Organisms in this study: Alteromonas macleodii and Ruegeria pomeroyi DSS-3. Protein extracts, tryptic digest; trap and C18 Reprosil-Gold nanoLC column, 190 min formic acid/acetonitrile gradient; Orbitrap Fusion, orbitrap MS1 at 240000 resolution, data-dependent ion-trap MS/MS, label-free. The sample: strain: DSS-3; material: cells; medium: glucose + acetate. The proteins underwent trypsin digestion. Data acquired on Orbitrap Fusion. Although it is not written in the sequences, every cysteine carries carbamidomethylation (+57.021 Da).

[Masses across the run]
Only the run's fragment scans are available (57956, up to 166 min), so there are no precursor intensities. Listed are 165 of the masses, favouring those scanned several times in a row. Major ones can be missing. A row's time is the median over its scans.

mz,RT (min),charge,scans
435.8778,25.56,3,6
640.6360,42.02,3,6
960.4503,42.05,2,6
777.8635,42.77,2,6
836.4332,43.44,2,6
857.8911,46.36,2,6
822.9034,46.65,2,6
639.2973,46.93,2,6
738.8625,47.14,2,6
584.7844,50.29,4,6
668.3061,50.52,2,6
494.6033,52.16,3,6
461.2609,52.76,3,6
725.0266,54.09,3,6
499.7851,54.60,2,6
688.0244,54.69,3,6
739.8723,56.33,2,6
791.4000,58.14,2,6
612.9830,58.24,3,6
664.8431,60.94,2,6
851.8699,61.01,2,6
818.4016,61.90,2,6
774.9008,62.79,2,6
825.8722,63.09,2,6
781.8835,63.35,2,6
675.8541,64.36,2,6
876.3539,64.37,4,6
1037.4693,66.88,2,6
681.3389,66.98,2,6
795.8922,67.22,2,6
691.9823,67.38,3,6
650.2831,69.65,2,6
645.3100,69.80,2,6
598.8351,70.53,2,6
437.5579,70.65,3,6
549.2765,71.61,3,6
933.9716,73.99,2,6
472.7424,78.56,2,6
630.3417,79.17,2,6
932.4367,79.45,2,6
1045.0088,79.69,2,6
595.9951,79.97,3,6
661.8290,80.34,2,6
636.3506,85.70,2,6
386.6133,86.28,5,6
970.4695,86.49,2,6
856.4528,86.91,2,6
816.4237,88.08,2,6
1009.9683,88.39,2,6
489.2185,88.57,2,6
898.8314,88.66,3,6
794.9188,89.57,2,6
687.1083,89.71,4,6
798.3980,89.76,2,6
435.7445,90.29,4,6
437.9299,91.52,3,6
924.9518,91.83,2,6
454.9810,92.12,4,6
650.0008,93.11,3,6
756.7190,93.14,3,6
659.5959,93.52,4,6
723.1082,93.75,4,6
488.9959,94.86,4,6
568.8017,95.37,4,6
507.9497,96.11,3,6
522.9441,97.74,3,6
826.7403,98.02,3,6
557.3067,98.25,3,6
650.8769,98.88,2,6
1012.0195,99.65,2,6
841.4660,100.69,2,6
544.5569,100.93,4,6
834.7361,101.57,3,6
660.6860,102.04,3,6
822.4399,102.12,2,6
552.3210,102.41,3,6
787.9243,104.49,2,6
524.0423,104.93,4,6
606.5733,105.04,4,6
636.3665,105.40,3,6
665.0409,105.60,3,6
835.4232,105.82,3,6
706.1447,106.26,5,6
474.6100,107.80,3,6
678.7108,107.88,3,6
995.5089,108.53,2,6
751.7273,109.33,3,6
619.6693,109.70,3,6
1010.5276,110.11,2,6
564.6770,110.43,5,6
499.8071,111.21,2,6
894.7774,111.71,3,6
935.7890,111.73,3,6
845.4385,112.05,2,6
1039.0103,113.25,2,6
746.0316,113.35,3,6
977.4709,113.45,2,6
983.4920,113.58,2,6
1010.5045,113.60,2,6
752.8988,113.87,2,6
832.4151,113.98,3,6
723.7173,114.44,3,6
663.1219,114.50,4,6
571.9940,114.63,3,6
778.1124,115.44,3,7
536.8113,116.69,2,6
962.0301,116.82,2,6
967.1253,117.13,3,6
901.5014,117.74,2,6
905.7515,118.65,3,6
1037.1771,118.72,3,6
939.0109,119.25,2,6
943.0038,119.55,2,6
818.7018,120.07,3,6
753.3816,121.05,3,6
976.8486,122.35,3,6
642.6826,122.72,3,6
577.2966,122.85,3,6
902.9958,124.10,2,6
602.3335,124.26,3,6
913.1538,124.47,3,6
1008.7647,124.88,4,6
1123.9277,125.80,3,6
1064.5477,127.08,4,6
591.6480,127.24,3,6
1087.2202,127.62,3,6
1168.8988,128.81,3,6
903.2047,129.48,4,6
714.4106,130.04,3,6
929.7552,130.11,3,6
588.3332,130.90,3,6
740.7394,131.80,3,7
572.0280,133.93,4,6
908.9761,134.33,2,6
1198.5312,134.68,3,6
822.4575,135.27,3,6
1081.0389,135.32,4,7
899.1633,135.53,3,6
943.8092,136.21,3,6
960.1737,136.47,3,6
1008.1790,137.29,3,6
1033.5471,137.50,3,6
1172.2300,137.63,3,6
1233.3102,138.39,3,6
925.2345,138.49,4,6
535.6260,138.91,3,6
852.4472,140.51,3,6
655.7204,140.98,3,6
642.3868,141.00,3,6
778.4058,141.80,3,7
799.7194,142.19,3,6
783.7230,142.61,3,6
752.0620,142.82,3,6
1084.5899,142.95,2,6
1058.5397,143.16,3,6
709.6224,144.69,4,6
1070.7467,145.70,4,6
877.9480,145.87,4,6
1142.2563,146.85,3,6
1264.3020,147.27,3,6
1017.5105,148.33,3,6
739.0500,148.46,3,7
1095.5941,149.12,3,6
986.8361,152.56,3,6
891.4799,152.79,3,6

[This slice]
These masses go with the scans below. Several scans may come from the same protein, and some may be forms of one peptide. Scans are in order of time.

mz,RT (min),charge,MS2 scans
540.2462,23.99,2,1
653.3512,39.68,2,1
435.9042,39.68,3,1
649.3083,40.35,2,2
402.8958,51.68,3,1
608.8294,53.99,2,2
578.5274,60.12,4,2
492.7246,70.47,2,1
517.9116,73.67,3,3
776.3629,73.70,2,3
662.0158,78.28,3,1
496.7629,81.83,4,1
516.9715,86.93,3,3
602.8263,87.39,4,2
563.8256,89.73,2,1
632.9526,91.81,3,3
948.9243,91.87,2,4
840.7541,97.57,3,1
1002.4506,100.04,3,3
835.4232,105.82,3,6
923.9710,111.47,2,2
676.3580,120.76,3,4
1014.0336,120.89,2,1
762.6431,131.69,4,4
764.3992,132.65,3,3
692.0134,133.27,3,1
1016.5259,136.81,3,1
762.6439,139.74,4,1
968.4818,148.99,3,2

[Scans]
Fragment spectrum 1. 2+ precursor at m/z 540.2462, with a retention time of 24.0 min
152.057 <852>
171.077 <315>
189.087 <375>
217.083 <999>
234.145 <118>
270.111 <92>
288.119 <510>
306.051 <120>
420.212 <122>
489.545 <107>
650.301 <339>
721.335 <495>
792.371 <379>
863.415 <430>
Best candidate: TDAAATEDASK
Est. probability: 99%
Protein: Electron transfer flavoprotein-ubiquinone oxidoreductase (SPO0316, Q5LXA0)
Matched peaks:
  189.09 a2
  217.08 b2
  234.15 y2
  270.11 b3-H2O
  288.12 b3
  420.21 y4
  650.30 y6
  721.34 y7
  792.37 y8
  863.42 y9

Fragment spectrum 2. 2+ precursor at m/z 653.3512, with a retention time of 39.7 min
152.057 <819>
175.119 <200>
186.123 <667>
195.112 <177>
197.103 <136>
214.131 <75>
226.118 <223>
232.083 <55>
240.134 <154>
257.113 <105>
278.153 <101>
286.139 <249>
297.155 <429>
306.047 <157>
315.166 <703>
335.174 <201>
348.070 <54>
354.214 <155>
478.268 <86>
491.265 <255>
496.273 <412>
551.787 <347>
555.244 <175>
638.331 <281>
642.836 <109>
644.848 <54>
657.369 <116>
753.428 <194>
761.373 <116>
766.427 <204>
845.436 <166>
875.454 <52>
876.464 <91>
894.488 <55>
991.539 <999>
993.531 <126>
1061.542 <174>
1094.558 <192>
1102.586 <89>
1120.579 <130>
Best candidate: GKEPQKFGVGMK
Est. probability: 99%
Protein: Electron transfer flavoprotein-ubiquinone oxidoreductase (SPO0316, Q5LXA0)
Matched peaks:
  186.12 b2
  226.12 int(PQ)
  278.15 y2
  297.16 b3-H2O
  315.17 b3
  335.17 y3
  354.21 int(PQK)
  491.27 y5
  496.27 y9 2+
  551.79 y10-H2O 2+
  638.33 y6
  657.37 int(PQKFGV)
  766.43 y7
  894.49 y8
  991.54 y9
  1120.58 y10

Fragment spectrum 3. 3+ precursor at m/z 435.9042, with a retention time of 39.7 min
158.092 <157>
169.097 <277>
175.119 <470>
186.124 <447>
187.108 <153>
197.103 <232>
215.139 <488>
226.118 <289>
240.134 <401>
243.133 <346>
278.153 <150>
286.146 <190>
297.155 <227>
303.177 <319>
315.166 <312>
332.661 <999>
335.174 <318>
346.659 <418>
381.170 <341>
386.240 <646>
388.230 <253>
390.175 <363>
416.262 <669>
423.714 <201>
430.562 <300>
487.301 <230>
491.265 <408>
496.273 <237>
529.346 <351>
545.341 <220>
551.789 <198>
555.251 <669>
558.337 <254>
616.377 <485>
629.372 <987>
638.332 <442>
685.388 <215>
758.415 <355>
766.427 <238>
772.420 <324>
Same neutral mass as scan 2, in a different charge state and at about the same time. The peaks in common include that scan's b2, b3, y2, y3, y5, y6, y7 and y9 2+.
Best candidate: GKEPQKFGVGMK
Est. probability: 99%
Protein: Electron transfer flavoprotein-ubiquinone oxidoreductase (SPO0316, Q5LXA0)
Matched peaks:
  169.10 b2-NH3
  186.12 b2
  278.15 y2
  297.16 b3-H2O
  315.17 b3
  335.17 y3
  491.27 y5
  496.27 y9 2+
  551.79 y10-H2O 2+
  638.33 y6
  766.43 y7
Probable co-eluting peptide: IEAAVAAAR/2 at m/z 436.25, with y1 175.12, b2 243.13, y4 388.23, y5 487.30, y6 558.34, y7 629.37, y8 758.42

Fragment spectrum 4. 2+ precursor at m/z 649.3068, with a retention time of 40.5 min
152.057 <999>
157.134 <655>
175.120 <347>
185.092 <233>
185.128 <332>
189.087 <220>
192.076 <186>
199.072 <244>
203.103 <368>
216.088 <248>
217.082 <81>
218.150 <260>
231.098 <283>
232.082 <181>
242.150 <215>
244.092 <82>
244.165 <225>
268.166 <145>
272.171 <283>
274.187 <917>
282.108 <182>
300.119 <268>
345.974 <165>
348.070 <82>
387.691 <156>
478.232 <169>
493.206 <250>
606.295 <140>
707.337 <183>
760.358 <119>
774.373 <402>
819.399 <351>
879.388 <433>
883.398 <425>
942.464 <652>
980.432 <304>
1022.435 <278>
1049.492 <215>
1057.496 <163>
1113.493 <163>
Best candidate: AITEGGYQSM[+15.9949]PK
Est. probability: 90%
Protein: Electron transfer flavoprotein-ubiquinone oxidoreductase (SPO0316, Q5LXA0)
Matched peaks:
  157.13 a2
  185.13 b2
  244.17 y2
  268.17 b3-H2O
  478.23 y4
  606.30 y5
  819.40 y8-CH4SO
  883.40 y8
  1049.49 y10-CH4SO
  1113.49 y10

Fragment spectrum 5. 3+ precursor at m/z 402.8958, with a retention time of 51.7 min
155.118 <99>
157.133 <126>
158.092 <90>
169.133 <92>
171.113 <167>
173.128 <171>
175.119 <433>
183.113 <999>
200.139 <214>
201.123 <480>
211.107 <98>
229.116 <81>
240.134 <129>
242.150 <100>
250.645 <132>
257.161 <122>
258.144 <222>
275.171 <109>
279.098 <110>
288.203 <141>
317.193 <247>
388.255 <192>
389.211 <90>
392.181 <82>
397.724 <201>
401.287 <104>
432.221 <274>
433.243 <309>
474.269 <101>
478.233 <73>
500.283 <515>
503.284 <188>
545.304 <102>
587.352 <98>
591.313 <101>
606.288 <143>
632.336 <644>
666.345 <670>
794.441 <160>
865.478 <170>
Best candidate: EVIAKYDLQK
Est. probability: 99%
Protein: Electron transfer flavoprotein-ubiquinone oxidoreductase (SPO0316, Q5LXA0)
Matched peaks:
  201.12 a2
  211.11 b2-H2O
  229.12 b2
  257.16 y2-H2O
  258.14 y2-NH3
  275.17 y2
  388.26 y3
  389.21 y6-NH3 2+
  392.18 int(YDL)
  397.72 y6 2+
  433.24 y7 2+
  503.28 y4
  666.35 y5
  794.44 y6
  865.48 y7
Probable co-eluting peptide: GISLDAAR/2 at m/z 401.72, with b2 171.11, y1 175.12, y3 317.19, y4 432.22, y5 545.30, y6 632.34

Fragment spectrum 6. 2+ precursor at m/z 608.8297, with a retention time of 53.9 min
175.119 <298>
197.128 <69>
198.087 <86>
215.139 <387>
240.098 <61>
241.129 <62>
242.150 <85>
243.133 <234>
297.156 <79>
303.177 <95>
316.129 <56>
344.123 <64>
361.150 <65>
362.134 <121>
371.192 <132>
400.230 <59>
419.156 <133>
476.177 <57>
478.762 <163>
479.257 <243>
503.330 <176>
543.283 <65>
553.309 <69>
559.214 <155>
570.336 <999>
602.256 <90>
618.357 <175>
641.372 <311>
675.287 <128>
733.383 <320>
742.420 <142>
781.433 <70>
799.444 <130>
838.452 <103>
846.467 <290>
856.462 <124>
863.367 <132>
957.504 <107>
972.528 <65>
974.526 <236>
Best candidate: LEQLDDSLKR
Est. probability: 99%
Protein: Nodulation protein NodH (SPO0034, Q5LWI6)
Matched peaks:
  175.12 y1
  215.14 a2
  242.15 int(QL)
  243.13 b2
  371.19 b3
  478.76 y8-H2O 2+
  479.26 y8-NH3 2+
  503.33 y4
  543.28 y9-H2O 2+
  618.36 y5
  733.38 y6
  846.47 y7
  957.50 y8-NH3
  974.53 y8

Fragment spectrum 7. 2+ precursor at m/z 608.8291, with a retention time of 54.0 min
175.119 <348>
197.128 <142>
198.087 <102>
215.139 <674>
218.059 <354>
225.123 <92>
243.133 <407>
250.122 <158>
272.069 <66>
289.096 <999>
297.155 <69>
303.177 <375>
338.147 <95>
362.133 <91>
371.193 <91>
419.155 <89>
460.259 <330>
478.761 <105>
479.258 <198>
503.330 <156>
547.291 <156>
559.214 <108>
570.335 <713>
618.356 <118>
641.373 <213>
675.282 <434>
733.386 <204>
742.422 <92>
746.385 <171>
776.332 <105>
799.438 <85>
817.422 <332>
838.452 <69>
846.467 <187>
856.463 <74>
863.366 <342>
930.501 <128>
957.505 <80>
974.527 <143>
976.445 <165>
The same precursor as scan 6 and at about the same time. Shared peaks include that scan's b2, b3, y1, y4, y5, y6, y7 and y8.
Best candidate: LEQLDDSLKR
Est. probability: 99%
Protein: Nodulation protein NodH (SPO0034, Q5LWI6)
Matched peaks:
  175.12 y1
  215.14 a2
  225.12 b2-H2O
  243.13 b2
  371.19 b3
  478.76 y8-H2O 2+
  479.26 y8-NH3 2+
  503.33 y4
  618.36 y5
  733.39 y6
  846.47 y7
  957.51 y8-NH3
  974.53 y8

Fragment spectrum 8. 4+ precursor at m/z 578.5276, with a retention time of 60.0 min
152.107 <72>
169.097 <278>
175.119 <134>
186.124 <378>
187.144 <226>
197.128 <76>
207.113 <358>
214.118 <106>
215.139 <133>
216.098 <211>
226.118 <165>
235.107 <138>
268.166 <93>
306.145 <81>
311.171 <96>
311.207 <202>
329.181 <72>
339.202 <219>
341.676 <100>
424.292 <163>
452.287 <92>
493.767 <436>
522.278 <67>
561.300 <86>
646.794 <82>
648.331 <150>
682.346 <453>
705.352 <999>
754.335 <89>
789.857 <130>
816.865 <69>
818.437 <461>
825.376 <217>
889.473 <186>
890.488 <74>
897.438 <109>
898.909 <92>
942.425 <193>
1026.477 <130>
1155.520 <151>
Best candidate: LTNVSFAATNHEESQPCHLR
Est. probability: 99%
Protein: Electron transfer flavoprotein-ubiquinone oxidoreductase (SPO0316, Q5LXA0)
Matched peaks:
  175.12 y1
  187.14 a2
  197.13 b2-H2O
  215.14 b2
  306.15 int(SFA)
  311.17 b3-H2O
  329.18 b3
  341.68 y5 2+
  646.79 y10 2+
  682.35 y5
  754.34 y12 2+
  789.86 y13 2+
  816.87 y14-NH3 2+
  825.38 y14 2+
  897.44 y7
  898.91 y15 2+
  942.43 y16 2+
  1026.48 y8
  1155.52 y9
Probable co-eluting peptide: LGPALGSGEVTR/2 at m/z 578.82, with b3 268.17, b4 339.20, b5 452.29, y5 561.30, y6 648.33, y7 705.35, y8 818.44, y9 889.47

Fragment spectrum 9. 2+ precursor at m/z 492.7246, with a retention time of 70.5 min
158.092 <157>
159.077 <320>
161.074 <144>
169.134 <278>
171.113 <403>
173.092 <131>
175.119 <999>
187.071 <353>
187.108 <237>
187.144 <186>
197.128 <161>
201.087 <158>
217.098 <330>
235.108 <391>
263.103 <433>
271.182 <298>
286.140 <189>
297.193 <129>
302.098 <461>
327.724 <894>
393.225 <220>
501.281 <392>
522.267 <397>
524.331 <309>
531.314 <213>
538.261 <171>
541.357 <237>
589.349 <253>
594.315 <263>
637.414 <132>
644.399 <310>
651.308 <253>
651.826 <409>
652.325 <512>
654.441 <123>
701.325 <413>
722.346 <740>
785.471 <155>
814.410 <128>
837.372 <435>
Best candidate: FDAEEFAR
Est. probability: 99%
Protein: Nodulation protein NodH (SPO0034, Q5LWI6)
Matched peaks:
  158.09 y1-NH3
  175.12 y1
  235.11 a2
  263.10 b2
  393.23 y3
  522.27 y4
  651.31 y5
  722.35 y6
  837.37 y7

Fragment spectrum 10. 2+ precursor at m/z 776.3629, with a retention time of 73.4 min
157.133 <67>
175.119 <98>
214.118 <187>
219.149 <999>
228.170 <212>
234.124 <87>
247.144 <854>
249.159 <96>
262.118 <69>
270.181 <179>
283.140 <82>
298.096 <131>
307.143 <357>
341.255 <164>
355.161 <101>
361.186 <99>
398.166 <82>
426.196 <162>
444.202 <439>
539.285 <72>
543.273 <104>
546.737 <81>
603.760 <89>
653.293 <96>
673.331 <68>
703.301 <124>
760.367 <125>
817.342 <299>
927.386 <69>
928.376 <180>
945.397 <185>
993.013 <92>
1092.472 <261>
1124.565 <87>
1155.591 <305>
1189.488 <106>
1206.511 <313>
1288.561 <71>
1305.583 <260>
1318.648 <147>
Best candidate: FVVNFQNCVHCK
Est. probability: 99%
Protein: Electron transfer flavoprotein-ubiquinone oxidoreductase (SPO0316, Q5LXA0)
Matched peaks:
  214.12 int(VN)
  219.15 a2
  234.12 int(NF-CO)
  247.14 b2
  262.12 int(NF)
  298.10 int(HC)
  307.14 y2
  361.19 int(VNF)
  444.20 y3
  543.27 y4
  546.74 y8 2+
  603.76 y9 2+
  653.29 y10 2+
  703.30 y5
  817.34 y6
  928.38 y7-NH3
  945.40 y7
  1092.47 y8
  1189.49 y9-NH3
  1206.51 y9
  1288.56 y10-NH3
  1305.58 y10

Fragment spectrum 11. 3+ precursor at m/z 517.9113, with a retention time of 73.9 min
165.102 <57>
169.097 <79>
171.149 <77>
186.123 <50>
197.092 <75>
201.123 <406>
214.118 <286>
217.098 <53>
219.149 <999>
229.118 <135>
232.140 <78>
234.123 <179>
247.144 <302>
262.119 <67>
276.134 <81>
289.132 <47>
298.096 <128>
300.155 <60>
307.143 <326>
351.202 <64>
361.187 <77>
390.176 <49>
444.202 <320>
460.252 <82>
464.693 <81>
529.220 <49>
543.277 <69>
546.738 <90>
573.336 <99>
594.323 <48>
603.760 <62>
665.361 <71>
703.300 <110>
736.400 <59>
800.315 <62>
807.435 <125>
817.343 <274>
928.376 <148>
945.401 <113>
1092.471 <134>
The same neutral mass as scan 10, in a different charge state. The peaks in common include that scan's y2, y3, y5, y6, y7, y8, y8 2+ and y9 2+.
Best candidate: FVVNFQNCVHCK
Est. probability: 99%
Protein: Electron transfer flavoprotein-ubiquinone oxidoreductase (SPO0316, Q5LXA0)
Matched peaks:
  186.12 int(VN-CO)
  214.12 int(VN)
  219.15 a2
  234.12 int(NF-CO)
  247.14 b2
  262.12 int(NF)
  276.13 int(FQ)
  289.13 y2-H2O
  298.10 int(HC)
  307.14 y2
  361.19 int(VNF)
  390.18 int(NFQ)
  444.20 y3
  460.25 b4
  464.69 y7-NH3 2+
  546.74 y8 2+
  603.76 y9 2+
  703.30 y5
  800.32 y6-NH3
  817.34 y6
  928.38 y7-NH3
  945.40 y7
  1092.47 y8

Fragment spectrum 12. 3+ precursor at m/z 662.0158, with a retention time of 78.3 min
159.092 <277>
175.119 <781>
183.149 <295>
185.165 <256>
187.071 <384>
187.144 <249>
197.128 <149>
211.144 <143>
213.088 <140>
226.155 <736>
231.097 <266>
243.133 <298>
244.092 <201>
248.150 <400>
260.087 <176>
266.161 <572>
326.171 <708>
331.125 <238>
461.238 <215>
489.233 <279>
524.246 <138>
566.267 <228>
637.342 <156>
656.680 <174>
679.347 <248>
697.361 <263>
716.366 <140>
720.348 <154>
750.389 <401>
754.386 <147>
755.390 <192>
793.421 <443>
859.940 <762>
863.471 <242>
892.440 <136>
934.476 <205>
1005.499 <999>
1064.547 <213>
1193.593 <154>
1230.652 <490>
Best candidate: HKPIDYPKPDGVLSFDR
Est. probability: 99%
Protein: Electron transfer flavoprotein-ubiquinone oxidoreductase (SPO0316, Q5LXA0)
Matched peaks:
  175.12 y1
  183.15 int(PI-CO)
  211.14 int(PI)
  213.09 int(PD)
  226.16 int(KP)
  248.15 b2-H2O
  266.16 b2
  326.17 int(PID)
  489.23 int(PIDY)
  524.25 y4
  697.36 y12 2+
  754.39 b6
  793.42 y7
  859.94 y15 2+
  1005.50 y9
  1230.65 y11

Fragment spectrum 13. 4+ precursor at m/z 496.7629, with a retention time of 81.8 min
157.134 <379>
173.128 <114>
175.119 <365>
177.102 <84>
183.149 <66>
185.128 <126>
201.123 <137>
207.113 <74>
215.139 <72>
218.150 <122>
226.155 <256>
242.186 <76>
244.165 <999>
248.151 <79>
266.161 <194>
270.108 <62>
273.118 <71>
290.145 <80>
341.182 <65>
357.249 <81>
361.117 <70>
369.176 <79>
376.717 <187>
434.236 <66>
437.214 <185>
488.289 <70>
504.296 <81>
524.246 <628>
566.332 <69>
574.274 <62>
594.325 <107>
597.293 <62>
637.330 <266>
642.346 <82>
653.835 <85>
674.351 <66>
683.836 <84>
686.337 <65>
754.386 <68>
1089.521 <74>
The same neutral mass as scan 12, in a different charge state, but 4 min later. The peaks in common include that scan's b2, b6, y1 and y4.
Best candidate: HKPIDYPKPDGVLSFDR
Est. probability: 90%
Protein: Electron transfer flavoprotein-ubiquinone oxidoreductase (SPO0316, Q5LXA0)
Matched peaks:
  175.12 y1
  248.15 b2-H2O
  266.16 b2
  270.11 int(PDG)
  273.12 y2-NH3
  290.15 y2
  341.18 int(KPD)
  369.18 int(PDGV)
  437.21 y3
  524.25 y4
  594.33 int(PKPDGV)
  637.33 y5
  674.35 b12 2+
  754.39 b6

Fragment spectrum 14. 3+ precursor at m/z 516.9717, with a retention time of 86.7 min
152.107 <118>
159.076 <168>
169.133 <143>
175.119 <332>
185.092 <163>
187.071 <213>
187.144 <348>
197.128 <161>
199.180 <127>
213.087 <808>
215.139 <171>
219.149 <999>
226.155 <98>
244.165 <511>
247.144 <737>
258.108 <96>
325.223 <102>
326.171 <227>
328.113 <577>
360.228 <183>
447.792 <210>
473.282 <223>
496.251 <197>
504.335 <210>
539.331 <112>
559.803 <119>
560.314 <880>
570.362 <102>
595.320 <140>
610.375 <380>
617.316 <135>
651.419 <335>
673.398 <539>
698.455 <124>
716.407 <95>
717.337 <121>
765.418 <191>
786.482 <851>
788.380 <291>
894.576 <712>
Best candidate: LTDPDLPVKVNLPK
Est. probability: 99%
Protein: Electron transfer flavoprotein-ubiquinone oxidoreductase (SPO0316, Q5LXA0)
Matched peaks:
  187.14 a2
  197.13 b2-H2O
  215.14 b2
  226.16 y2-H2O
  244.17 y2
  325.22 int(PVK)
  326.17 int(PDL)
  328.11 int(DPD)
  447.79 y8 2+
  504.34 y9 2+
  570.36 y5
  610.38 y11 2+
  651.42 int(PVKVNL)
  698.46 y6
  894.58 y8

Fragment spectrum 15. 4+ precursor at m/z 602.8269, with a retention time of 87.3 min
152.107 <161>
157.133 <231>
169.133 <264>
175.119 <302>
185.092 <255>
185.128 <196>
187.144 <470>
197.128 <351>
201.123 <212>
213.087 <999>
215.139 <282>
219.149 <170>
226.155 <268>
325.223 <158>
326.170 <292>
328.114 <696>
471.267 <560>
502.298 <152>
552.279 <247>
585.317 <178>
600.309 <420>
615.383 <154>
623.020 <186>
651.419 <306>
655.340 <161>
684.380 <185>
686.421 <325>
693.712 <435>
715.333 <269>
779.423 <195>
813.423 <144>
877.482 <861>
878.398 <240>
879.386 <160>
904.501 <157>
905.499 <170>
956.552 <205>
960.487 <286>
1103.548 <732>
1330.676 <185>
Relative to scan 14, this peptide measures about 859.39 Da heavier. Shared peaks include that scan's b2. Moved by the same mass, divided by the ion's charge: scan 14's y2 to 1103.55 (y9 here), y8 2+ to 877.48 (y15 2+ here).
Best candidate: LTDPDLPVKVNLPKYDEPAQR
Est. probability: 99%
Protein: Electron transfer flavoprotein-ubiquinone oxidoreductase (SPO0316, Q5LXA0)
Matched peaks:
  175.12 y1
  185.09 int(DP-CO)
  187.14 a2
  197.13 b2-H2O
  213.09 int(DP)
  215.14 b2
  226.16 int(PK)
  325.22 int(PVK)
  326.17 int(PDL)
  328.11 int(DPD)
  471.27 y4
  552.28 y9 2+
  600.31 y5
  623.02 y16 3+
  651.42 int(PVKVNL)
  693.71 y18 3+
  715.33 y6
  779.42 y13 2+
  877.48 y15 2+
  878.40 y7
  1103.55 y9
  1330.68 y11

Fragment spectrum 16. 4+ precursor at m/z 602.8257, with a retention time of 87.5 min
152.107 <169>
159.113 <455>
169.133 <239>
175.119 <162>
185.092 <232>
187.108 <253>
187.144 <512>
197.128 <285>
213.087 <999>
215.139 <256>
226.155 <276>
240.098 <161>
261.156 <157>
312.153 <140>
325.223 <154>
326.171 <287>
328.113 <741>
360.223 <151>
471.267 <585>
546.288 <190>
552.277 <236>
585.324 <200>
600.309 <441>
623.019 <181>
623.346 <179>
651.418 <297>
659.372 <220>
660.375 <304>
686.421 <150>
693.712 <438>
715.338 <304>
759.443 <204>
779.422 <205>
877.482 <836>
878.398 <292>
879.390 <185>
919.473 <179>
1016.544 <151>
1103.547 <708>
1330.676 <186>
The same precursor as scan 15 and at about the same time. Recurring here: scan 15's y7, y9, y9 2+, y11, y13 2+, y15 2+, y16 3+ and y18 3+.
Best candidate: LTDPDLPVKVNLPKYDEPAQR
Est. probability: 99%
Protein: Electron transfer flavoprotein-ubiquinone oxidoreductase (SPO0316, Q5LXA0)
Matched peaks:
  175.12 y1
  185.09 int(DP-CO)
  187.14 a2
  197.13 b2-H2O
  213.09 int(DP)
  215.14 b2
  226.16 int(PK)
  312.15 b3-H2O
  325.22 int(PVK)
  326.17 int(PDL)
  328.11 int(DPD)
  471.27 y4
  552.28 y9 2+
  585.32 y15 3+
  600.31 y5
  623.02 y16 3+
  651.42 int(PVKVNL)
  693.71 y18 3+
  715.34 y6
  779.42 y13 2+
  877.48 y15 2+
  878.40 y7
  1103.55 y9
  1330.68 y11

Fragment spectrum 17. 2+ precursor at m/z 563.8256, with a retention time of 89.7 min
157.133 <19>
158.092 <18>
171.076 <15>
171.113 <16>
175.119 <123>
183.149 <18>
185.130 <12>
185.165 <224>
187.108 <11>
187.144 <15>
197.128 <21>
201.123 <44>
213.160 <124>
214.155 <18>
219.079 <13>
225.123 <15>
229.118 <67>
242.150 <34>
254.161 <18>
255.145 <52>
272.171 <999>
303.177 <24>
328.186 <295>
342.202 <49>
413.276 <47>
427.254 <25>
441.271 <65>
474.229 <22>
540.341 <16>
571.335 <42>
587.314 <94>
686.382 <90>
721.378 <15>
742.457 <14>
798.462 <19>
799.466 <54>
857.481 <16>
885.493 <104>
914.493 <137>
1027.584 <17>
Best candidate: VLDLVLSDPR
Est. probability: 99%
Protein: Nodulation protein NodH (SPO0034, Q5LWI6)
Matched peaks:
  158.09 y1-NH3
  175.12 y1
  185.17 a2
  201.12 int(LS)
  213.16 b2
  229.12 int(LD)
  254.16 y2-H2O
  255.15 y2-NH3
  272.17 y2
  328.19 b3
  342.20 int(LDL)
  413.28 a4
  441.27 b4
  474.23 y4
  540.34 b5
  587.31 y5
  686.38 y6
  799.47 y7
  914.49 y8
  1027.58 y9

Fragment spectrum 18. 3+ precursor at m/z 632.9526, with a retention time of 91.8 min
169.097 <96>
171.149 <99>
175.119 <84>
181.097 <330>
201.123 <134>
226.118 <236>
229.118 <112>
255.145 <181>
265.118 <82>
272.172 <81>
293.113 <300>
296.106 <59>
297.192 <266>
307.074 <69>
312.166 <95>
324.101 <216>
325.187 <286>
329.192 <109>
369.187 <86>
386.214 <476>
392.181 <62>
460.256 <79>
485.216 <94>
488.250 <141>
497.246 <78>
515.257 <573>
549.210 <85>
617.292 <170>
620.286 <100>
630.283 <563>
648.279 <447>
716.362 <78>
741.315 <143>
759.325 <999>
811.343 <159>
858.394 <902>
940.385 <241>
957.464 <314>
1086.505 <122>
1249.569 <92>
Best candidate: YCPAGVYEVVEDEGGPR
Est. probability: 99%
Protein: Electron transfer flavoprotein-ubiquinone oxidoreductase (SPO0316, Q5LXA0)
Matched peaks:
  169.10 int(PA)
  175.12 y1
  201.12 int(EV-CO)
  226.12 int(PAG)
  229.12 int(EV)
  255.15 y2-NH3
  265.12 int(YE-CO)
  272.17 y2
  293.11 int(YE)
  296.11 a2
  312.17 y3-NH3
  324.10 b2
  325.19 int(PAGV)
  329.19 y3
  369.19 y4-NH3
  386.21 y4
  392.18 int(VYE)
  488.25 int(PAGVY)
  497.25 y5-H2O
  515.26 y5
  549.21 b5
  617.29 int(PAGVYE)
  620.29 a6
  630.28 y6
  648.28 b6
  741.32 y7-H2O
  759.33 y7
  811.34 b7
  858.39 y8
  940.39 b8
  957.46 y9
  1086.51 y10
  1249.57 y11

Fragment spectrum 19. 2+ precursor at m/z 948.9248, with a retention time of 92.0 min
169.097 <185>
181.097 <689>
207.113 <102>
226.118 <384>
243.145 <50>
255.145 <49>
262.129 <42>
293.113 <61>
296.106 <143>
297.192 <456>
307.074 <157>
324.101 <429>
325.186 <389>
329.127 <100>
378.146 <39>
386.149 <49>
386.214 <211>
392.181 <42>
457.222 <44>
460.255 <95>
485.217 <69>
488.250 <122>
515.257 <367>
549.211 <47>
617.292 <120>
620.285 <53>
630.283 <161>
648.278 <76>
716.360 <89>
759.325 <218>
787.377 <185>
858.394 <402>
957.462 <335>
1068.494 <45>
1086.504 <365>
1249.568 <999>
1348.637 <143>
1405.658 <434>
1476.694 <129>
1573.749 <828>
Same neutral mass as scan 18, in a different charge state and at about the same time. Recurring here: that scan's y4, y5, y6, y7, y8, y9, y10 and y11.
Best candidate: YCPAGVYEVVEDEGGPR
Est. probability: 99%
Protein: Electron transfer flavoprotein-ubiquinone oxidoreductase (SPO0316, Q5LXA0)
Matched peaks:
  169.10 int(PA)
  226.12 int(PAG)
  255.15 y2-NH3
  293.11 int(YE)
  296.11 a2
  324.10 b2
  325.19 int(PAGV)
  329.13 int(CPA)
  386.15 int(CPAG)
  386.21 y4
  392.18 int(VYE)
  488.25 int(PAGVY)
  515.26 y5
  549.21 b5
  617.29 int(PAGVYE)
  620.29 a6
  630.28 y6
  648.28 b6
  759.33 y7
  787.38 y15 2+
  858.39 y8
  957.46 y9
  1068.49 y10-H2O
  1086.50 y10
  1249.57 y11
  1348.64 y12
  1405.66 y13
  1476.69 y14
  1573.75 y15

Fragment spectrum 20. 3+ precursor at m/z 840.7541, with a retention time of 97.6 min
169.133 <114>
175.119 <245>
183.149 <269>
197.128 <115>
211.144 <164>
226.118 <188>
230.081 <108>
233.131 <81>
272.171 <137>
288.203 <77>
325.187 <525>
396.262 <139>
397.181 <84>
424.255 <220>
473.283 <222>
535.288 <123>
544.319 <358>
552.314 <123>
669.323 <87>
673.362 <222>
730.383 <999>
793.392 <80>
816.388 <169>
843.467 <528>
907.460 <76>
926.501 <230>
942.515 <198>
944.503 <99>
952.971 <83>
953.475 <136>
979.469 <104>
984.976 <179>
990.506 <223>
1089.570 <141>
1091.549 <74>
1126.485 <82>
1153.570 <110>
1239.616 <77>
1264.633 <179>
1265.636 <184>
Best candidate: GAPLNVPVKDDNFYM[+15.9949]LGEAGQIR
Est. probability: 99%
Protein: Electron transfer flavoprotein-ubiquinone oxidoreductase (SPO0316, Q5LXA0)
Matched peaks:
  169.13 int(VP-CO)
  175.12 y1
  183.15 int(PL-CO)
  197.13 int(VP)
  211.14 int(PL)
  226.12 b3
  288.20 y2
  325.19 int(PLN)
  424.26 int(PLNV)
  473.28 y4
  535.29 b6-NH3
  544.32 y5
  552.31 b6
  669.32 int(PVKDDN)
  673.36 y6
  730.38 y7
  843.47 y8
  926.50 y9-CH4SO
  984.98 y17 2+
  990.51 y9
  1089.57 y10-CH4SO
  1153.57 y10

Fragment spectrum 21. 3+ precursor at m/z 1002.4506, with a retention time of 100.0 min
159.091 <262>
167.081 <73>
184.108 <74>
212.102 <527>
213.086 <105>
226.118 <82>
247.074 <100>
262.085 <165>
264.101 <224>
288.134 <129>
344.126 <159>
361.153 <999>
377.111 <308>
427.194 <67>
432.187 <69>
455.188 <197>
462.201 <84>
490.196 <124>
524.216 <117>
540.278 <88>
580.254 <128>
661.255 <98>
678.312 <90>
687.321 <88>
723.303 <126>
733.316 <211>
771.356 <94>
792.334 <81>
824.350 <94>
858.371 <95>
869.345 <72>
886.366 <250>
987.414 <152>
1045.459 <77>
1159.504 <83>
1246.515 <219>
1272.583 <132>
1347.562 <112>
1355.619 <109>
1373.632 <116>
Best candidate: TCDIKDPSQNITWVTPQGGDGPNYPNM
Est. probability: 99%
Protein: Electron transfer flavoprotein-ubiquinone oxidoreductase (SPO0316, Q5LXA0)
Matched peaks:
  159.09 immonium W
  184.11 int(PN-CO)
  212.10 int(PN)
  213.09 int(DP)
  226.12 int(PQ)
  247.07 y2-NH3
  262.09 b2
  264.10 y2
  288.13 int(TW)
  344.13 y3-NH3
  361.15 y3
  377.11 b3
  427.19 int(PSQN)
  432.19 int(GPNY)
  455.19 int(PQGGD)
  462.20 a4
  490.20 b4
  524.22 y4
  540.28 int(PSQNI)
  580.25 b10 2+
  678.31 b12-H2O 2+
  687.32 b12 2+
  733.32 b6
  771.36 b13-H2O 2+
  792.33 y7
  1045.46 b9
  1159.50 b10
  1246.52 y12
  1272.58 b11
  1347.56 y13
  1355.62 b12-H2O
  1373.63 b12

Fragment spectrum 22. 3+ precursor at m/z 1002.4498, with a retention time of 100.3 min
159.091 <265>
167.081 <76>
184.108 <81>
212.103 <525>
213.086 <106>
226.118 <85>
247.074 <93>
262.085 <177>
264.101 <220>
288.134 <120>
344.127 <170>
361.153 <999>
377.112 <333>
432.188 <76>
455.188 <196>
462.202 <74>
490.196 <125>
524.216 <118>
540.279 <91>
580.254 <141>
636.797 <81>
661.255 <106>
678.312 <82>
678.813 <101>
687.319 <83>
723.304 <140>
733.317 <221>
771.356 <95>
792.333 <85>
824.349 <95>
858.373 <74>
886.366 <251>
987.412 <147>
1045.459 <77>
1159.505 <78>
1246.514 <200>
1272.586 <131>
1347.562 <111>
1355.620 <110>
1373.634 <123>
The same precursor as scan 21 and at about the same time. Recurring here: scan 21's b12, b12 2+, y2, y3, y4, y7, y12 and y13.
Best candidate: TCDIKDPSQNITWVTPQGGDGPNYPNM
Est. probability: 99%
Protein: Electron transfer flavoprotein-ubiquinone oxidoreductase (SPO0316, Q5LXA0)
Matched peaks:
  159.09 immonium W
  184.11 int(PN-CO)
  212.10 int(PN)
  213.09 int(DP)
  226.12 int(PQ)
  247.07 y2-NH3
  262.09 b2
  264.10 y2
  288.13 int(TW)
  344.13 y3-NH3
  361.15 y3
  377.11 b3
  432.19 int(GPNY)
  455.19 int(PQGGD)
  462.20 a4
  490.20 b4
  524.22 y4
  540.28 int(PSQNI)
  580.25 b10 2+
  636.80 b11 2+
  678.31 b12-H2O 2+
  678.81 b12-NH3 2+
  687.32 b12 2+
  733.32 b6
  771.36 b13-H2O 2+
  792.33 y7
  1045.46 b9
  1159.51 b10
  1246.51 y12
  1272.59 b11
  1347.56 y13
  1355.62 b12-H2O
  1373.63 b12

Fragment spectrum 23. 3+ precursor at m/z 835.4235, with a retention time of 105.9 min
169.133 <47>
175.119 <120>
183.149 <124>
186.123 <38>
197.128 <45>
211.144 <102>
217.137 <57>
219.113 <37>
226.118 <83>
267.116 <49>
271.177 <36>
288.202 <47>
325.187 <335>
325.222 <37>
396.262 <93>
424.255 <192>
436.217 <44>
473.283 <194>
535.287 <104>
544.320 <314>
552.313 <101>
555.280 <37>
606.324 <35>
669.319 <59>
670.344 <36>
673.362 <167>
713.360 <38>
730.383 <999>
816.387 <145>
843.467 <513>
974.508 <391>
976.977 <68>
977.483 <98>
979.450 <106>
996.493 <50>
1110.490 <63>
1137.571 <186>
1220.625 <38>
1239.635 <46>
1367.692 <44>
Compared with scan 20, this peptide measures about 15.99 Da lighter. Shared peaks include scan 20's b6, y1, y2, y4, y5, y6, y7 and y8. Moved by the same mass, divided by the ion's charge: scan 20's y9 to 974.51, y10 to 1137.57, y17 2+ to 976.98.
Best candidate: GAPLNVPVKDDNFYMLGEAGQIR
Est. probability: 99%
Protein: Electron transfer flavoprotein-ubiquinone oxidoreductase (SPO0316, Q5LXA0)
Matched peaks:
  169.13 int(VP-CO)
  175.12 y1
  183.15 int(PL-CO)
  197.13 int(VP)
  211.14 int(PL)
  226.12 b3
  271.18 y2-NH3
  288.20 y2
  325.19 int(PLN)
  325.22 int(PVK)
  424.26 int(PLNV)
  436.22 b5-NH3
  473.28 y4
  535.29 b6-NH3
  544.32 y5
  552.31 b6
  555.28 int(PVKDD)
  669.32 int(PVKDDN)
  673.36 y6
  713.36 y7-NH3
  730.38 y7
  843.47 y8
  974.51 y9
  976.98 y17 2+
  977.48 y17 2+ 13C
  1137.57 y10
  1220.63 b12
  1367.69 b13

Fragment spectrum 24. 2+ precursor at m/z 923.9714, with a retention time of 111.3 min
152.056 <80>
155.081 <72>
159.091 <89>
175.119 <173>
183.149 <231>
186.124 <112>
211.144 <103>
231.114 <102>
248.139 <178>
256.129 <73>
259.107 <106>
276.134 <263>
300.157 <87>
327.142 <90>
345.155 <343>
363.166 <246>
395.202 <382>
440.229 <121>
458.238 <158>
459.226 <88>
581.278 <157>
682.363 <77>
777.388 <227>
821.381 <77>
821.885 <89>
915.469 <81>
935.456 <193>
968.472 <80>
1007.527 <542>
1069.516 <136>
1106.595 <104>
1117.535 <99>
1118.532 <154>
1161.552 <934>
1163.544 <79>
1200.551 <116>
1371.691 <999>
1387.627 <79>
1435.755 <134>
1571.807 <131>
Best candidate: QFSLPIPEGTPGLDYGR
Est. probability: 99%
Protein: Nodulation protein NodH (SPO0034, Q5LWI6)
Matched peaks:
  155.08 int(PG)
  175.12 y1
  183.15 int(LP-CO)
  211.14 int(LP)
  248.14 a2
  256.13 int(GTP)
  259.11 b2-NH3
  276.13 b2
  345.16 b3-H2O
  363.17 b3
  395.20 y3
  458.24 b4-H2O
  459.23 b4-NH3
  581.28 y11 2+
  777.39 y7
  935.46 y9
  1161.55 y11
  1371.69 y13
  1571.81 y15
Probable co-eluting peptide: EGLITDLVPLDAVHAER/2 at m/z 924.50, with b3 300.16, y6 682.36, y9 1007.53, y10 1106.60, y13 1435.76

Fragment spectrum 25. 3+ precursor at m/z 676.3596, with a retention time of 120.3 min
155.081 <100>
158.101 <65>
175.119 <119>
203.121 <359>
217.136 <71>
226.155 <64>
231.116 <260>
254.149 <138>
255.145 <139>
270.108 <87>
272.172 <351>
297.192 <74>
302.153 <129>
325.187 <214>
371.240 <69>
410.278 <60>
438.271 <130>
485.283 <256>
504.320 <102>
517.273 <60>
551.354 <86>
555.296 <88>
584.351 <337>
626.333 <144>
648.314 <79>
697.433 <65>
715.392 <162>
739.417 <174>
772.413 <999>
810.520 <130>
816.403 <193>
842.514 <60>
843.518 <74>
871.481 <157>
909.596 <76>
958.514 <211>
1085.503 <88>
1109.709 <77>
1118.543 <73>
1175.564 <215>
Best candidate: MVAPGVALLGCSVGMVNVPR
Est. probability: 99%
Protein: Electron transfer flavoprotein-ubiquinone oxidoreductase (SPO0316, Q5LXA0)
Matched peaks:
  155.08 int(PG)
  175.12 y1
  203.12 a2
  231.12 b2
  254.15 int(PGV)
  255.15 y2-NH3
  272.17 y2
  302.15 b3
  325.19 int(VAPG)
  371.24 y3
  438.27 int(PGVAL)
  485.28 y4
  551.35 int(PGVALL)
  555.30 b6
  584.35 y5
  626.33 b7
  715.39 y6
  739.42 b8
  772.41 y7
  871.48 y8
  958.51 y9
  1118.54 y10
  1175.56 y11

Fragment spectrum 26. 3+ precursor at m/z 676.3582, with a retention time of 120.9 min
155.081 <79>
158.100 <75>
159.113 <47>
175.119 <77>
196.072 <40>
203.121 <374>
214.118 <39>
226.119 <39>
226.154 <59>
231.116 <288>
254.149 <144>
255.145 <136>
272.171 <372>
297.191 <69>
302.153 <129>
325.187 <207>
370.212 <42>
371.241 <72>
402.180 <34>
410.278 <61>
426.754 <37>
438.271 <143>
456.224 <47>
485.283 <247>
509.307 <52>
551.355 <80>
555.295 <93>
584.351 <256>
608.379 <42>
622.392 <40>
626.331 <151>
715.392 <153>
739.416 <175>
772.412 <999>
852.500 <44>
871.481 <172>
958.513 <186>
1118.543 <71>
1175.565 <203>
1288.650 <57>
Same precursor as scan 25. The peaks in common include scan 25's y4, y5, y6, y7, y8, y9, y10 and y11.
Best candidate: MVAPGVALLGCSVGMVNVPR
Est. probability: 99%
Protein: Electron transfer flavoprotein-ubiquinone oxidoreductase (SPO0316, Q5LXA0)
Matched peaks:
  155.08 int(PG)
  175.12 y1
  203.12 a2
  214.12 int(VN)
  226.12 int(APG)
  231.12 b2
  254.15 int(PGV)
  255.15 y2-NH3
  272.17 y2
  302.15 b3
  325.19 int(VAPG)
  371.24 y3
  402.18 int(GMVN)
  438.27 int(PGVAL)
  456.22 b5
  485.28 y4
  551.36 int(PGVALL)
  555.30 b6
  584.35 y5
  626.33 b7
  715.39 y6
  739.42 b8
  772.41 y7
  852.50 b9
  871.48 y8
  958.51 y9
  1118.54 y10
  1175.57 y11
  1288.65 y12

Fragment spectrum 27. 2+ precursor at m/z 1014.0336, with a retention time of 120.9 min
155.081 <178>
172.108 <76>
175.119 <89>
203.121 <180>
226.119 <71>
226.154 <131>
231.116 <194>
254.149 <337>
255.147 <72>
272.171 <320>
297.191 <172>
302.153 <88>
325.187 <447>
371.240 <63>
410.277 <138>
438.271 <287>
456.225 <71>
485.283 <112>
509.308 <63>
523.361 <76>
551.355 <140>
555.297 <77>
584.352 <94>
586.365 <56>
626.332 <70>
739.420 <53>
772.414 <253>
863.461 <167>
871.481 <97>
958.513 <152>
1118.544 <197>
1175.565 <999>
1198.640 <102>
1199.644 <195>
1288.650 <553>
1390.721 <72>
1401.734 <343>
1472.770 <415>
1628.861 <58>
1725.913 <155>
Same neutral mass as scan 26, at another charge and at about the same time. Shared peaks include scan 26's y4, y5, y7, y8, y9, y10, y11 and y12.
Best candidate: MVAPGVALLGCSVGMVNVPR
Est. probability: 99%
Protein: Electron transfer flavoprotein-ubiquinone oxidoreductase (SPO0316, Q5LXA0)
Matched peaks:
  155.08 int(PG)
  175.12 y1
  203.12 a2
  226.12 int(APG)
  231.12 b2
  254.15 int(PGV)
  255.15 y2-NH3
  272.17 y2
  302.15 b3
  325.19 int(VAPG)
  371.24 y3
  438.27 int(PGVAL)
  456.23 b5
  485.28 y4
  551.36 int(PGVALL)
  555.30 b6
  584.35 y5
  626.33 b7
  739.42 b8
  772.41 y7
  863.46 y17 2+
  871.48 y8
  958.51 y9
  1118.54 y10
  1175.57 y11
  1288.65 y12
  1401.73 y13
  1472.77 y14
  1628.86 y16
  1725.91 y17

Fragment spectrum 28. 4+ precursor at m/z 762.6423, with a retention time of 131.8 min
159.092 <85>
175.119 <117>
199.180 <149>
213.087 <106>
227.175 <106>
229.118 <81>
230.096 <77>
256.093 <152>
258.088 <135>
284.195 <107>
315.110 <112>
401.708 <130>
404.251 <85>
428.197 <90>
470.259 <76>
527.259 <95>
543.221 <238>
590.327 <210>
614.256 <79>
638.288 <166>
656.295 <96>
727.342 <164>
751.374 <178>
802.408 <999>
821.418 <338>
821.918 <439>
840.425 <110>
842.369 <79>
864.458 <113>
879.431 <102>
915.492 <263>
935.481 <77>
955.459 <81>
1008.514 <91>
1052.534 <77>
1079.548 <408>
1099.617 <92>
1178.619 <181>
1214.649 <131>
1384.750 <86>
Best candidate: GSEVGAHILSGAVLDPCGLDALIPDWKEK
Est. probability: 99%
Protein: Electron transfer flavoprotein-ubiquinone oxidoreductase (SPO0316, Q5LXA0)
Matched peaks:
  159.09 immonium W
  199.18 int(IL-CO)
  213.09 int(DP)
  227.18 int(IL)
  229.12 int(EV)
  256.09 b3-H2O
  284.20 int(AVL)
  315.11 int(PCG)
  401.71 y6 2+
  404.25 y3
  428.20 int(PCGL)
  527.26 int(PDWK)
  543.22 int(PCGLD)
  590.33 y4
  614.26 int(PCGLDA)
  638.29 b7
  751.37 b8
  802.41 y6
  821.42 y14 2+
  821.92 y14 2+ 13C
  864.46 b9
  915.49 y7
  935.48 y16 2+
  1008.51 b11
  1079.55 b12
  1099.62 y9
  1178.62 b13
  1214.65 y10
  1384.75 y12

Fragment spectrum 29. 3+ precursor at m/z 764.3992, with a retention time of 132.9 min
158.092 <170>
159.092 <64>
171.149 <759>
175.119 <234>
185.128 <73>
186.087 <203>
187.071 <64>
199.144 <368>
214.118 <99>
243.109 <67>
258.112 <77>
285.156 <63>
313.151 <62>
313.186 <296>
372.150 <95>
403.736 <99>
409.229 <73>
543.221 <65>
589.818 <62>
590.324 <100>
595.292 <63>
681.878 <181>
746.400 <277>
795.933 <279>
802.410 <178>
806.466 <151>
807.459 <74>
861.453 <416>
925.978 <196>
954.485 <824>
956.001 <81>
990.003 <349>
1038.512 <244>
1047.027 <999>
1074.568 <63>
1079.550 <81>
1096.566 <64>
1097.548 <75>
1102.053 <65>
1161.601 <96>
Best candidate: VVNAGEMVEALSGLDRFNLTR
Est. probability: 99%
Protein: Nodulation protein NodH (SPO0034, Q5LWI6)
Matched peaks:
  158.09 y1-NH3
  171.15 a2
  175.12 y1
  185.13 int(AL)
  186.09 int(NA)
  187.07 int(GE)
  199.14 b2
  214.12 int(VN)
  243.11 int(NAG)
  285.16 int(VNA)
  313.19 b3
  372.15 int(NAGE)
  403.74 y6 2+
  589.82 y10 2+
  681.88 y12 2+
  746.40 y13 2+
  795.93 y14 2+
  806.47 y6
  861.45 y15 2+
  925.98 y16 2+
  954.49 y17 2+
  990.00 y18 2+
  1038.51 y19-NH3 2+
  1047.03 y19 2+
  1074.57 y9-NH3
  1096.57 y20 2+
  1161.60 y10-NH3

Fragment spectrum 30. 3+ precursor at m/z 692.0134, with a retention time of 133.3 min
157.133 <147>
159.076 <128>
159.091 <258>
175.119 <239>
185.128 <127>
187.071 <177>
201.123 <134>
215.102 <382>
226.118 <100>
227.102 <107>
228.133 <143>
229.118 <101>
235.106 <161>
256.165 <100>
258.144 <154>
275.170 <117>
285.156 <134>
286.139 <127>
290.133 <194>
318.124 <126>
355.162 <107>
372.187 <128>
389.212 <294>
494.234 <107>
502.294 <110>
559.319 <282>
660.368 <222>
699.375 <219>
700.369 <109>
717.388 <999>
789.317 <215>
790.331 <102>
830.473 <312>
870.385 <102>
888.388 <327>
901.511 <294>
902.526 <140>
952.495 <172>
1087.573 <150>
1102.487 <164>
Best candidate: WMADLDGVVDAALGTGLNQK
Est. probability: 99%
Protein: Nodulation protein NodH (SPO0034, Q5LWI6)
Matched peaks:
  157.13 int(AL-CO)
  159.08 int(GT)
  159.09 immonium W
  185.13 int(AL)
  187.07 int(AD)
  201.12 int(DL-CO)
  215.10 int(VD)
  228.13 int(LN)
  229.12 int(DL)
  256.17 int(GVV)
  258.14 y2-NH3
  275.17 y2
  285.16 int(GLN)
  286.14 int(LDG)
  290.13 a2
  318.12 b2
  372.19 y3-NH3
  389.21 y3
  502.29 y4
  559.32 y5
  660.37 y6
  699.38 y7-H2O
  700.37 y7-NH3
  717.39 y7
  789.32 b7
  830.47 y8
  870.39 b8-H2O
  888.39 b8
  901.51 y9
  1087.57 y11
  1102.49 b10

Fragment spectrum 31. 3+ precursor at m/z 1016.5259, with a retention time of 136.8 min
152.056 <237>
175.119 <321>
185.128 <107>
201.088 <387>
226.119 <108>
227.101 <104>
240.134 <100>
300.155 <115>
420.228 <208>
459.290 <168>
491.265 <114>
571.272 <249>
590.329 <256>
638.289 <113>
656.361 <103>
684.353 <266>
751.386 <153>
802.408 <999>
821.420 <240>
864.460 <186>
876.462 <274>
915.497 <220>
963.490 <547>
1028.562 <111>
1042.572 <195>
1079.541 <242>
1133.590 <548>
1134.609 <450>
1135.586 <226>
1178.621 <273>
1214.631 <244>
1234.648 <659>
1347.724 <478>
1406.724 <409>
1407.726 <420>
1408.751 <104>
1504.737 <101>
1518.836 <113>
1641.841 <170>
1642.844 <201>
The same neutral mass as scan 28, in a different charge state, but 5 min later. Recurring here: that scan's b9, b12, b13, y4, y6, y7, y10 and y14 2+.
Best candidate: GSEVGAHILSGAVLDPCGLDALIPDWKEK
Est. probability: 90%
Protein: Electron transfer flavoprotein-ubiquinone oxidoreductase (SPO0316, Q5LXA0)
Matched peaks:
  300.16 int(LDA)
  590.33 y4
  638.29 b7
  684.35 y12-NH3 2+
  751.39 b8
  802.41 y6
  821.42 y14 2+
  864.46 b9
  915.50 y7
  1028.56 y8
  1079.54 b12
  1178.62 b13
  1214.63 y10
  1406.72 b15
  1407.73 b15 13C
  1641.84 y14
  1642.84 y14 13C

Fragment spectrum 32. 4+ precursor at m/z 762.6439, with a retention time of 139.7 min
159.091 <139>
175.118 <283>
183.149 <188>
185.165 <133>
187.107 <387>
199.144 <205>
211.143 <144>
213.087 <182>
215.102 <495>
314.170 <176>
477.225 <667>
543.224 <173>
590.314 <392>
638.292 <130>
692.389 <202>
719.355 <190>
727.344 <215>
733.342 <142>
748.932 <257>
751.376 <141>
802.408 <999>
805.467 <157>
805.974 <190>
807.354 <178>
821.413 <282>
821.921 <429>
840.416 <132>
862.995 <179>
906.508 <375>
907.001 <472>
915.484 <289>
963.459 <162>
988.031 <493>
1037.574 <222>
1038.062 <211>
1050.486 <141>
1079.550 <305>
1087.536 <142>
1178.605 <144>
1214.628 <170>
Same precursor as scan 28, but 8 min later. Shared peaks include that scan's b7, b8, b12, b13, y6, y7, y10 and y14 2+.
Best candidate: GSEVGAHILSGAVLDPCGLDALIPDWKEK
Est. probability: 90%
Protein: Electron transfer flavoprotein-ubiquinone oxidoreductase (SPO0316, Q5LXA0)
Matched peaks:
  159.09 immonium W
  543.22 int(PCGLD)
  638.29 b7
  751.38 b8
  802.41 y6
  821.41 y14 2+
  821.92 y14 2+ 13C
  915.48 y7
  1079.55 b12
  1178.61 b13
  1214.63 y10

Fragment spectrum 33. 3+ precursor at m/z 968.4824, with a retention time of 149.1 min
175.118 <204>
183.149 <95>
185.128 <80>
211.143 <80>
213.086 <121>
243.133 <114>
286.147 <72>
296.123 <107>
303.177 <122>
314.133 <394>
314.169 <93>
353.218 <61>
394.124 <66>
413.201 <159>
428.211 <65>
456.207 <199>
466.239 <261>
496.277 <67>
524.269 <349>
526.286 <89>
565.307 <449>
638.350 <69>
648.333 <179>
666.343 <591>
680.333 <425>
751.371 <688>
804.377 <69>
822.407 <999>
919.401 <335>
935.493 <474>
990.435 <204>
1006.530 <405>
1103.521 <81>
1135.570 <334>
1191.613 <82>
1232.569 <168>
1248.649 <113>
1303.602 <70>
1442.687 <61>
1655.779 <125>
Best candidate: AAPDTPIPLSDIYDDALEALAADVYQR
Est. probability: 99%
Protein: Nodulation protein NodH (SPO0034, Q5LWI6)
Matched peaks:
  175.12 y1
  183.15 int(PI-CO)
  185.13 int(AL)
  211.14 int(PI)
  213.09 int(PD)
  243.13 int(LE)
  286.15 y2-NH3
  296.12 int(PDT-H2O)
  303.18 y2
  314.13 int(PDT)
  314.17 int(ALE)
  394.12 int(YDD)
  413.20 int(PLSD)
  428.21 a5
  456.21 b5
  466.24 y3
  524.27 int(PDTPI)
  526.29 int(PLSDI)
  565.31 y4
  638.35 a7
  648.33 b7-H2O
  666.34 b7
  680.33 y5
  751.37 y6
  822.41 y7
  935.49 y8
  1006.53 y9
  1135.57 y10
  1191.61 b12
  1248.65 y11
  1655.78 b16

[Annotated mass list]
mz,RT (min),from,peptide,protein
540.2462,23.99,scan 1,TDAAATEDASK,Electron transfer flavoprotein-ubiquinone oxidoreductase (Q5LXA0)
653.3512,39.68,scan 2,GKEPQKFGVGMK,Electron transfer flavoprotein-ubiquinone oxidoreductase (Q5LXA0)
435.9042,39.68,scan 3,GKEPQKFGVGMK,Electron transfer flavoprotein-ubiquinone oxidoreductase (Q5LXA0)
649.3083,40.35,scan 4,AITEGGYQSM[+15.9949]PK,Electron transfer flavoprotein-ubiquinone oxidoreductase (Q5LXA0)
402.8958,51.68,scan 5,EVIAKYDLQK,Electron transfer flavoprotein-ubiquinone oxidoreductase (Q5LXA0)
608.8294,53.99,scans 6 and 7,LEQLDDSLKR,Nodulation protein NodH (Q5LWI6)
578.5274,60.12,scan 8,LTNVSFAATNHEESQPCHLR,Electron transfer flavoprotein-ubiquinone oxidoreductase (Q5LXA0)
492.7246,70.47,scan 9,FDAEEFAR,Nodulation protein NodH (Q5LWI6)
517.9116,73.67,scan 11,FVVNFQNCVHCK,Electron transfer flavoprotein-ubiquinone oxidoreductase (Q5LXA0)
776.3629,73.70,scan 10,FVVNFQNCVHCK,Electron transfer flavoprotein-ubiquinone oxidoreductase (Q5LXA0)
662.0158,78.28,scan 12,HKPIDYPKPDGVLSFDR,Electron transfer flavoprotein-ubiquinone oxidoreductase (Q5LXA0)
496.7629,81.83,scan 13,HKPIDYPKPDGVLSFDR,Electron transfer flavoprotein-ubiquinone oxidoreductase (Q5LXA0)
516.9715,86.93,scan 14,LTDPDLPVKVNLPK,Electron transfer flavoprotein-ubiquinone oxidoreductase (Q5LXA0)
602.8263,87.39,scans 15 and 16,LTDPDLPVKVNLPKYDEPAQR,Electron transfer flavoprotein-ubiquinone oxidoreductase (Q5LXA0)
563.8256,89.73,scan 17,VLDLVLSDPR,Nodulation protein NodH (Q5LWI6)
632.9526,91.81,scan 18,YCPAGVYEVVEDEGGPR,Electron transfer flavoprotein-ubiquinone oxidoreductase (Q5LXA0)
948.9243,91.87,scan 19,YCPAGVYEVVEDEGGPR,Electron transfer flavoprotein-ubiquinone oxidoreductase (Q5LXA0)
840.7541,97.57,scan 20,GAPLNVPVKDDNFYM[+15.9949]LGEAGQIR,Electron transfer flavoprotein-ubiquinone oxidoreductase (Q5LXA0)
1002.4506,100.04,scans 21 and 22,TCDIKDPSQNITWVTPQGGDGPNYPNM,Electron transfer flavoprotein-ubiquinone oxidoreductase (Q5LXA0)
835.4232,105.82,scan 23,GAPLNVPVKDDNFYMLGEAGQIR,Electron transfer flavoprotein-ubiquinone oxidoreductase (Q5LXA0)
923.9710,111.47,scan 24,QFSLPIPEGTPGLDYGR,Nodulation protein NodH (Q5LWI6)
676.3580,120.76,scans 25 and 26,MVAPGVALLGCSVGMVNVPR,Electron transfer flavoprotein-ubiquinone oxidoreductase (Q5LXA0)
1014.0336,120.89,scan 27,MVAPGVALLGCSVGMVNVPR,Electron transfer flavoprotein-ubiquinone oxidoreductase (Q5LXA0)
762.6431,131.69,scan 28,GSEVGAHILSGAVLDPCGLDALIPDWKEK,Electron transfer flavoprotein-ubiquinone oxidoreductase (Q5LXA0)
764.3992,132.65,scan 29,VVNAGEMVEALSGLDRFNLTR,Nodulation protein NodH (Q5LWI6)
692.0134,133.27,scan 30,WMADLDGVVDAALGTGLNQK,Nodulation protein NodH (Q5LWI6)
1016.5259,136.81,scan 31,GSEVGAHILSGAVLDPCGLDALIPDWKEK,Electron transfer flavoprotein-ubiquinone oxidoreductase (Q5LXA0)
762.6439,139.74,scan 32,GSEVGAHILSGAVLDPCGLDALIPDWKEK,Electron transfer flavoprotein-ubiquinone oxidoreductase (Q5LXA0)
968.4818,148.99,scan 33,AAPDTPIPLSDIYDDALEALAADVYQR,Nodulation protein NodH (Q5LWI6)

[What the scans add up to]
- Scans 1, 2, 3, 4, 5, 8, 10, 11, 12, 13, 14, 15, 16, 18, 19, 20, 21, 22, 23, 25, 26, 27, 28, 31 and 32: 14 peptides of Electron transfer flavoprotein-ubiquinone oxidoreductase (SPO0316, Q5LXA0). These scans cover residues 44-95, 194-215, 302-333 and 424-548 of its 548 residues.
- Scans 6, 7, 9, 17, 24, 29, 30 and 33: 7 peptides of Nodulation protein NodH (SPO0034, Q5LWI6). These scans cover residues 90-99, 140-147, 197-206, 216-236, 275-294, 345-361 and 438-464 of its 479 residues.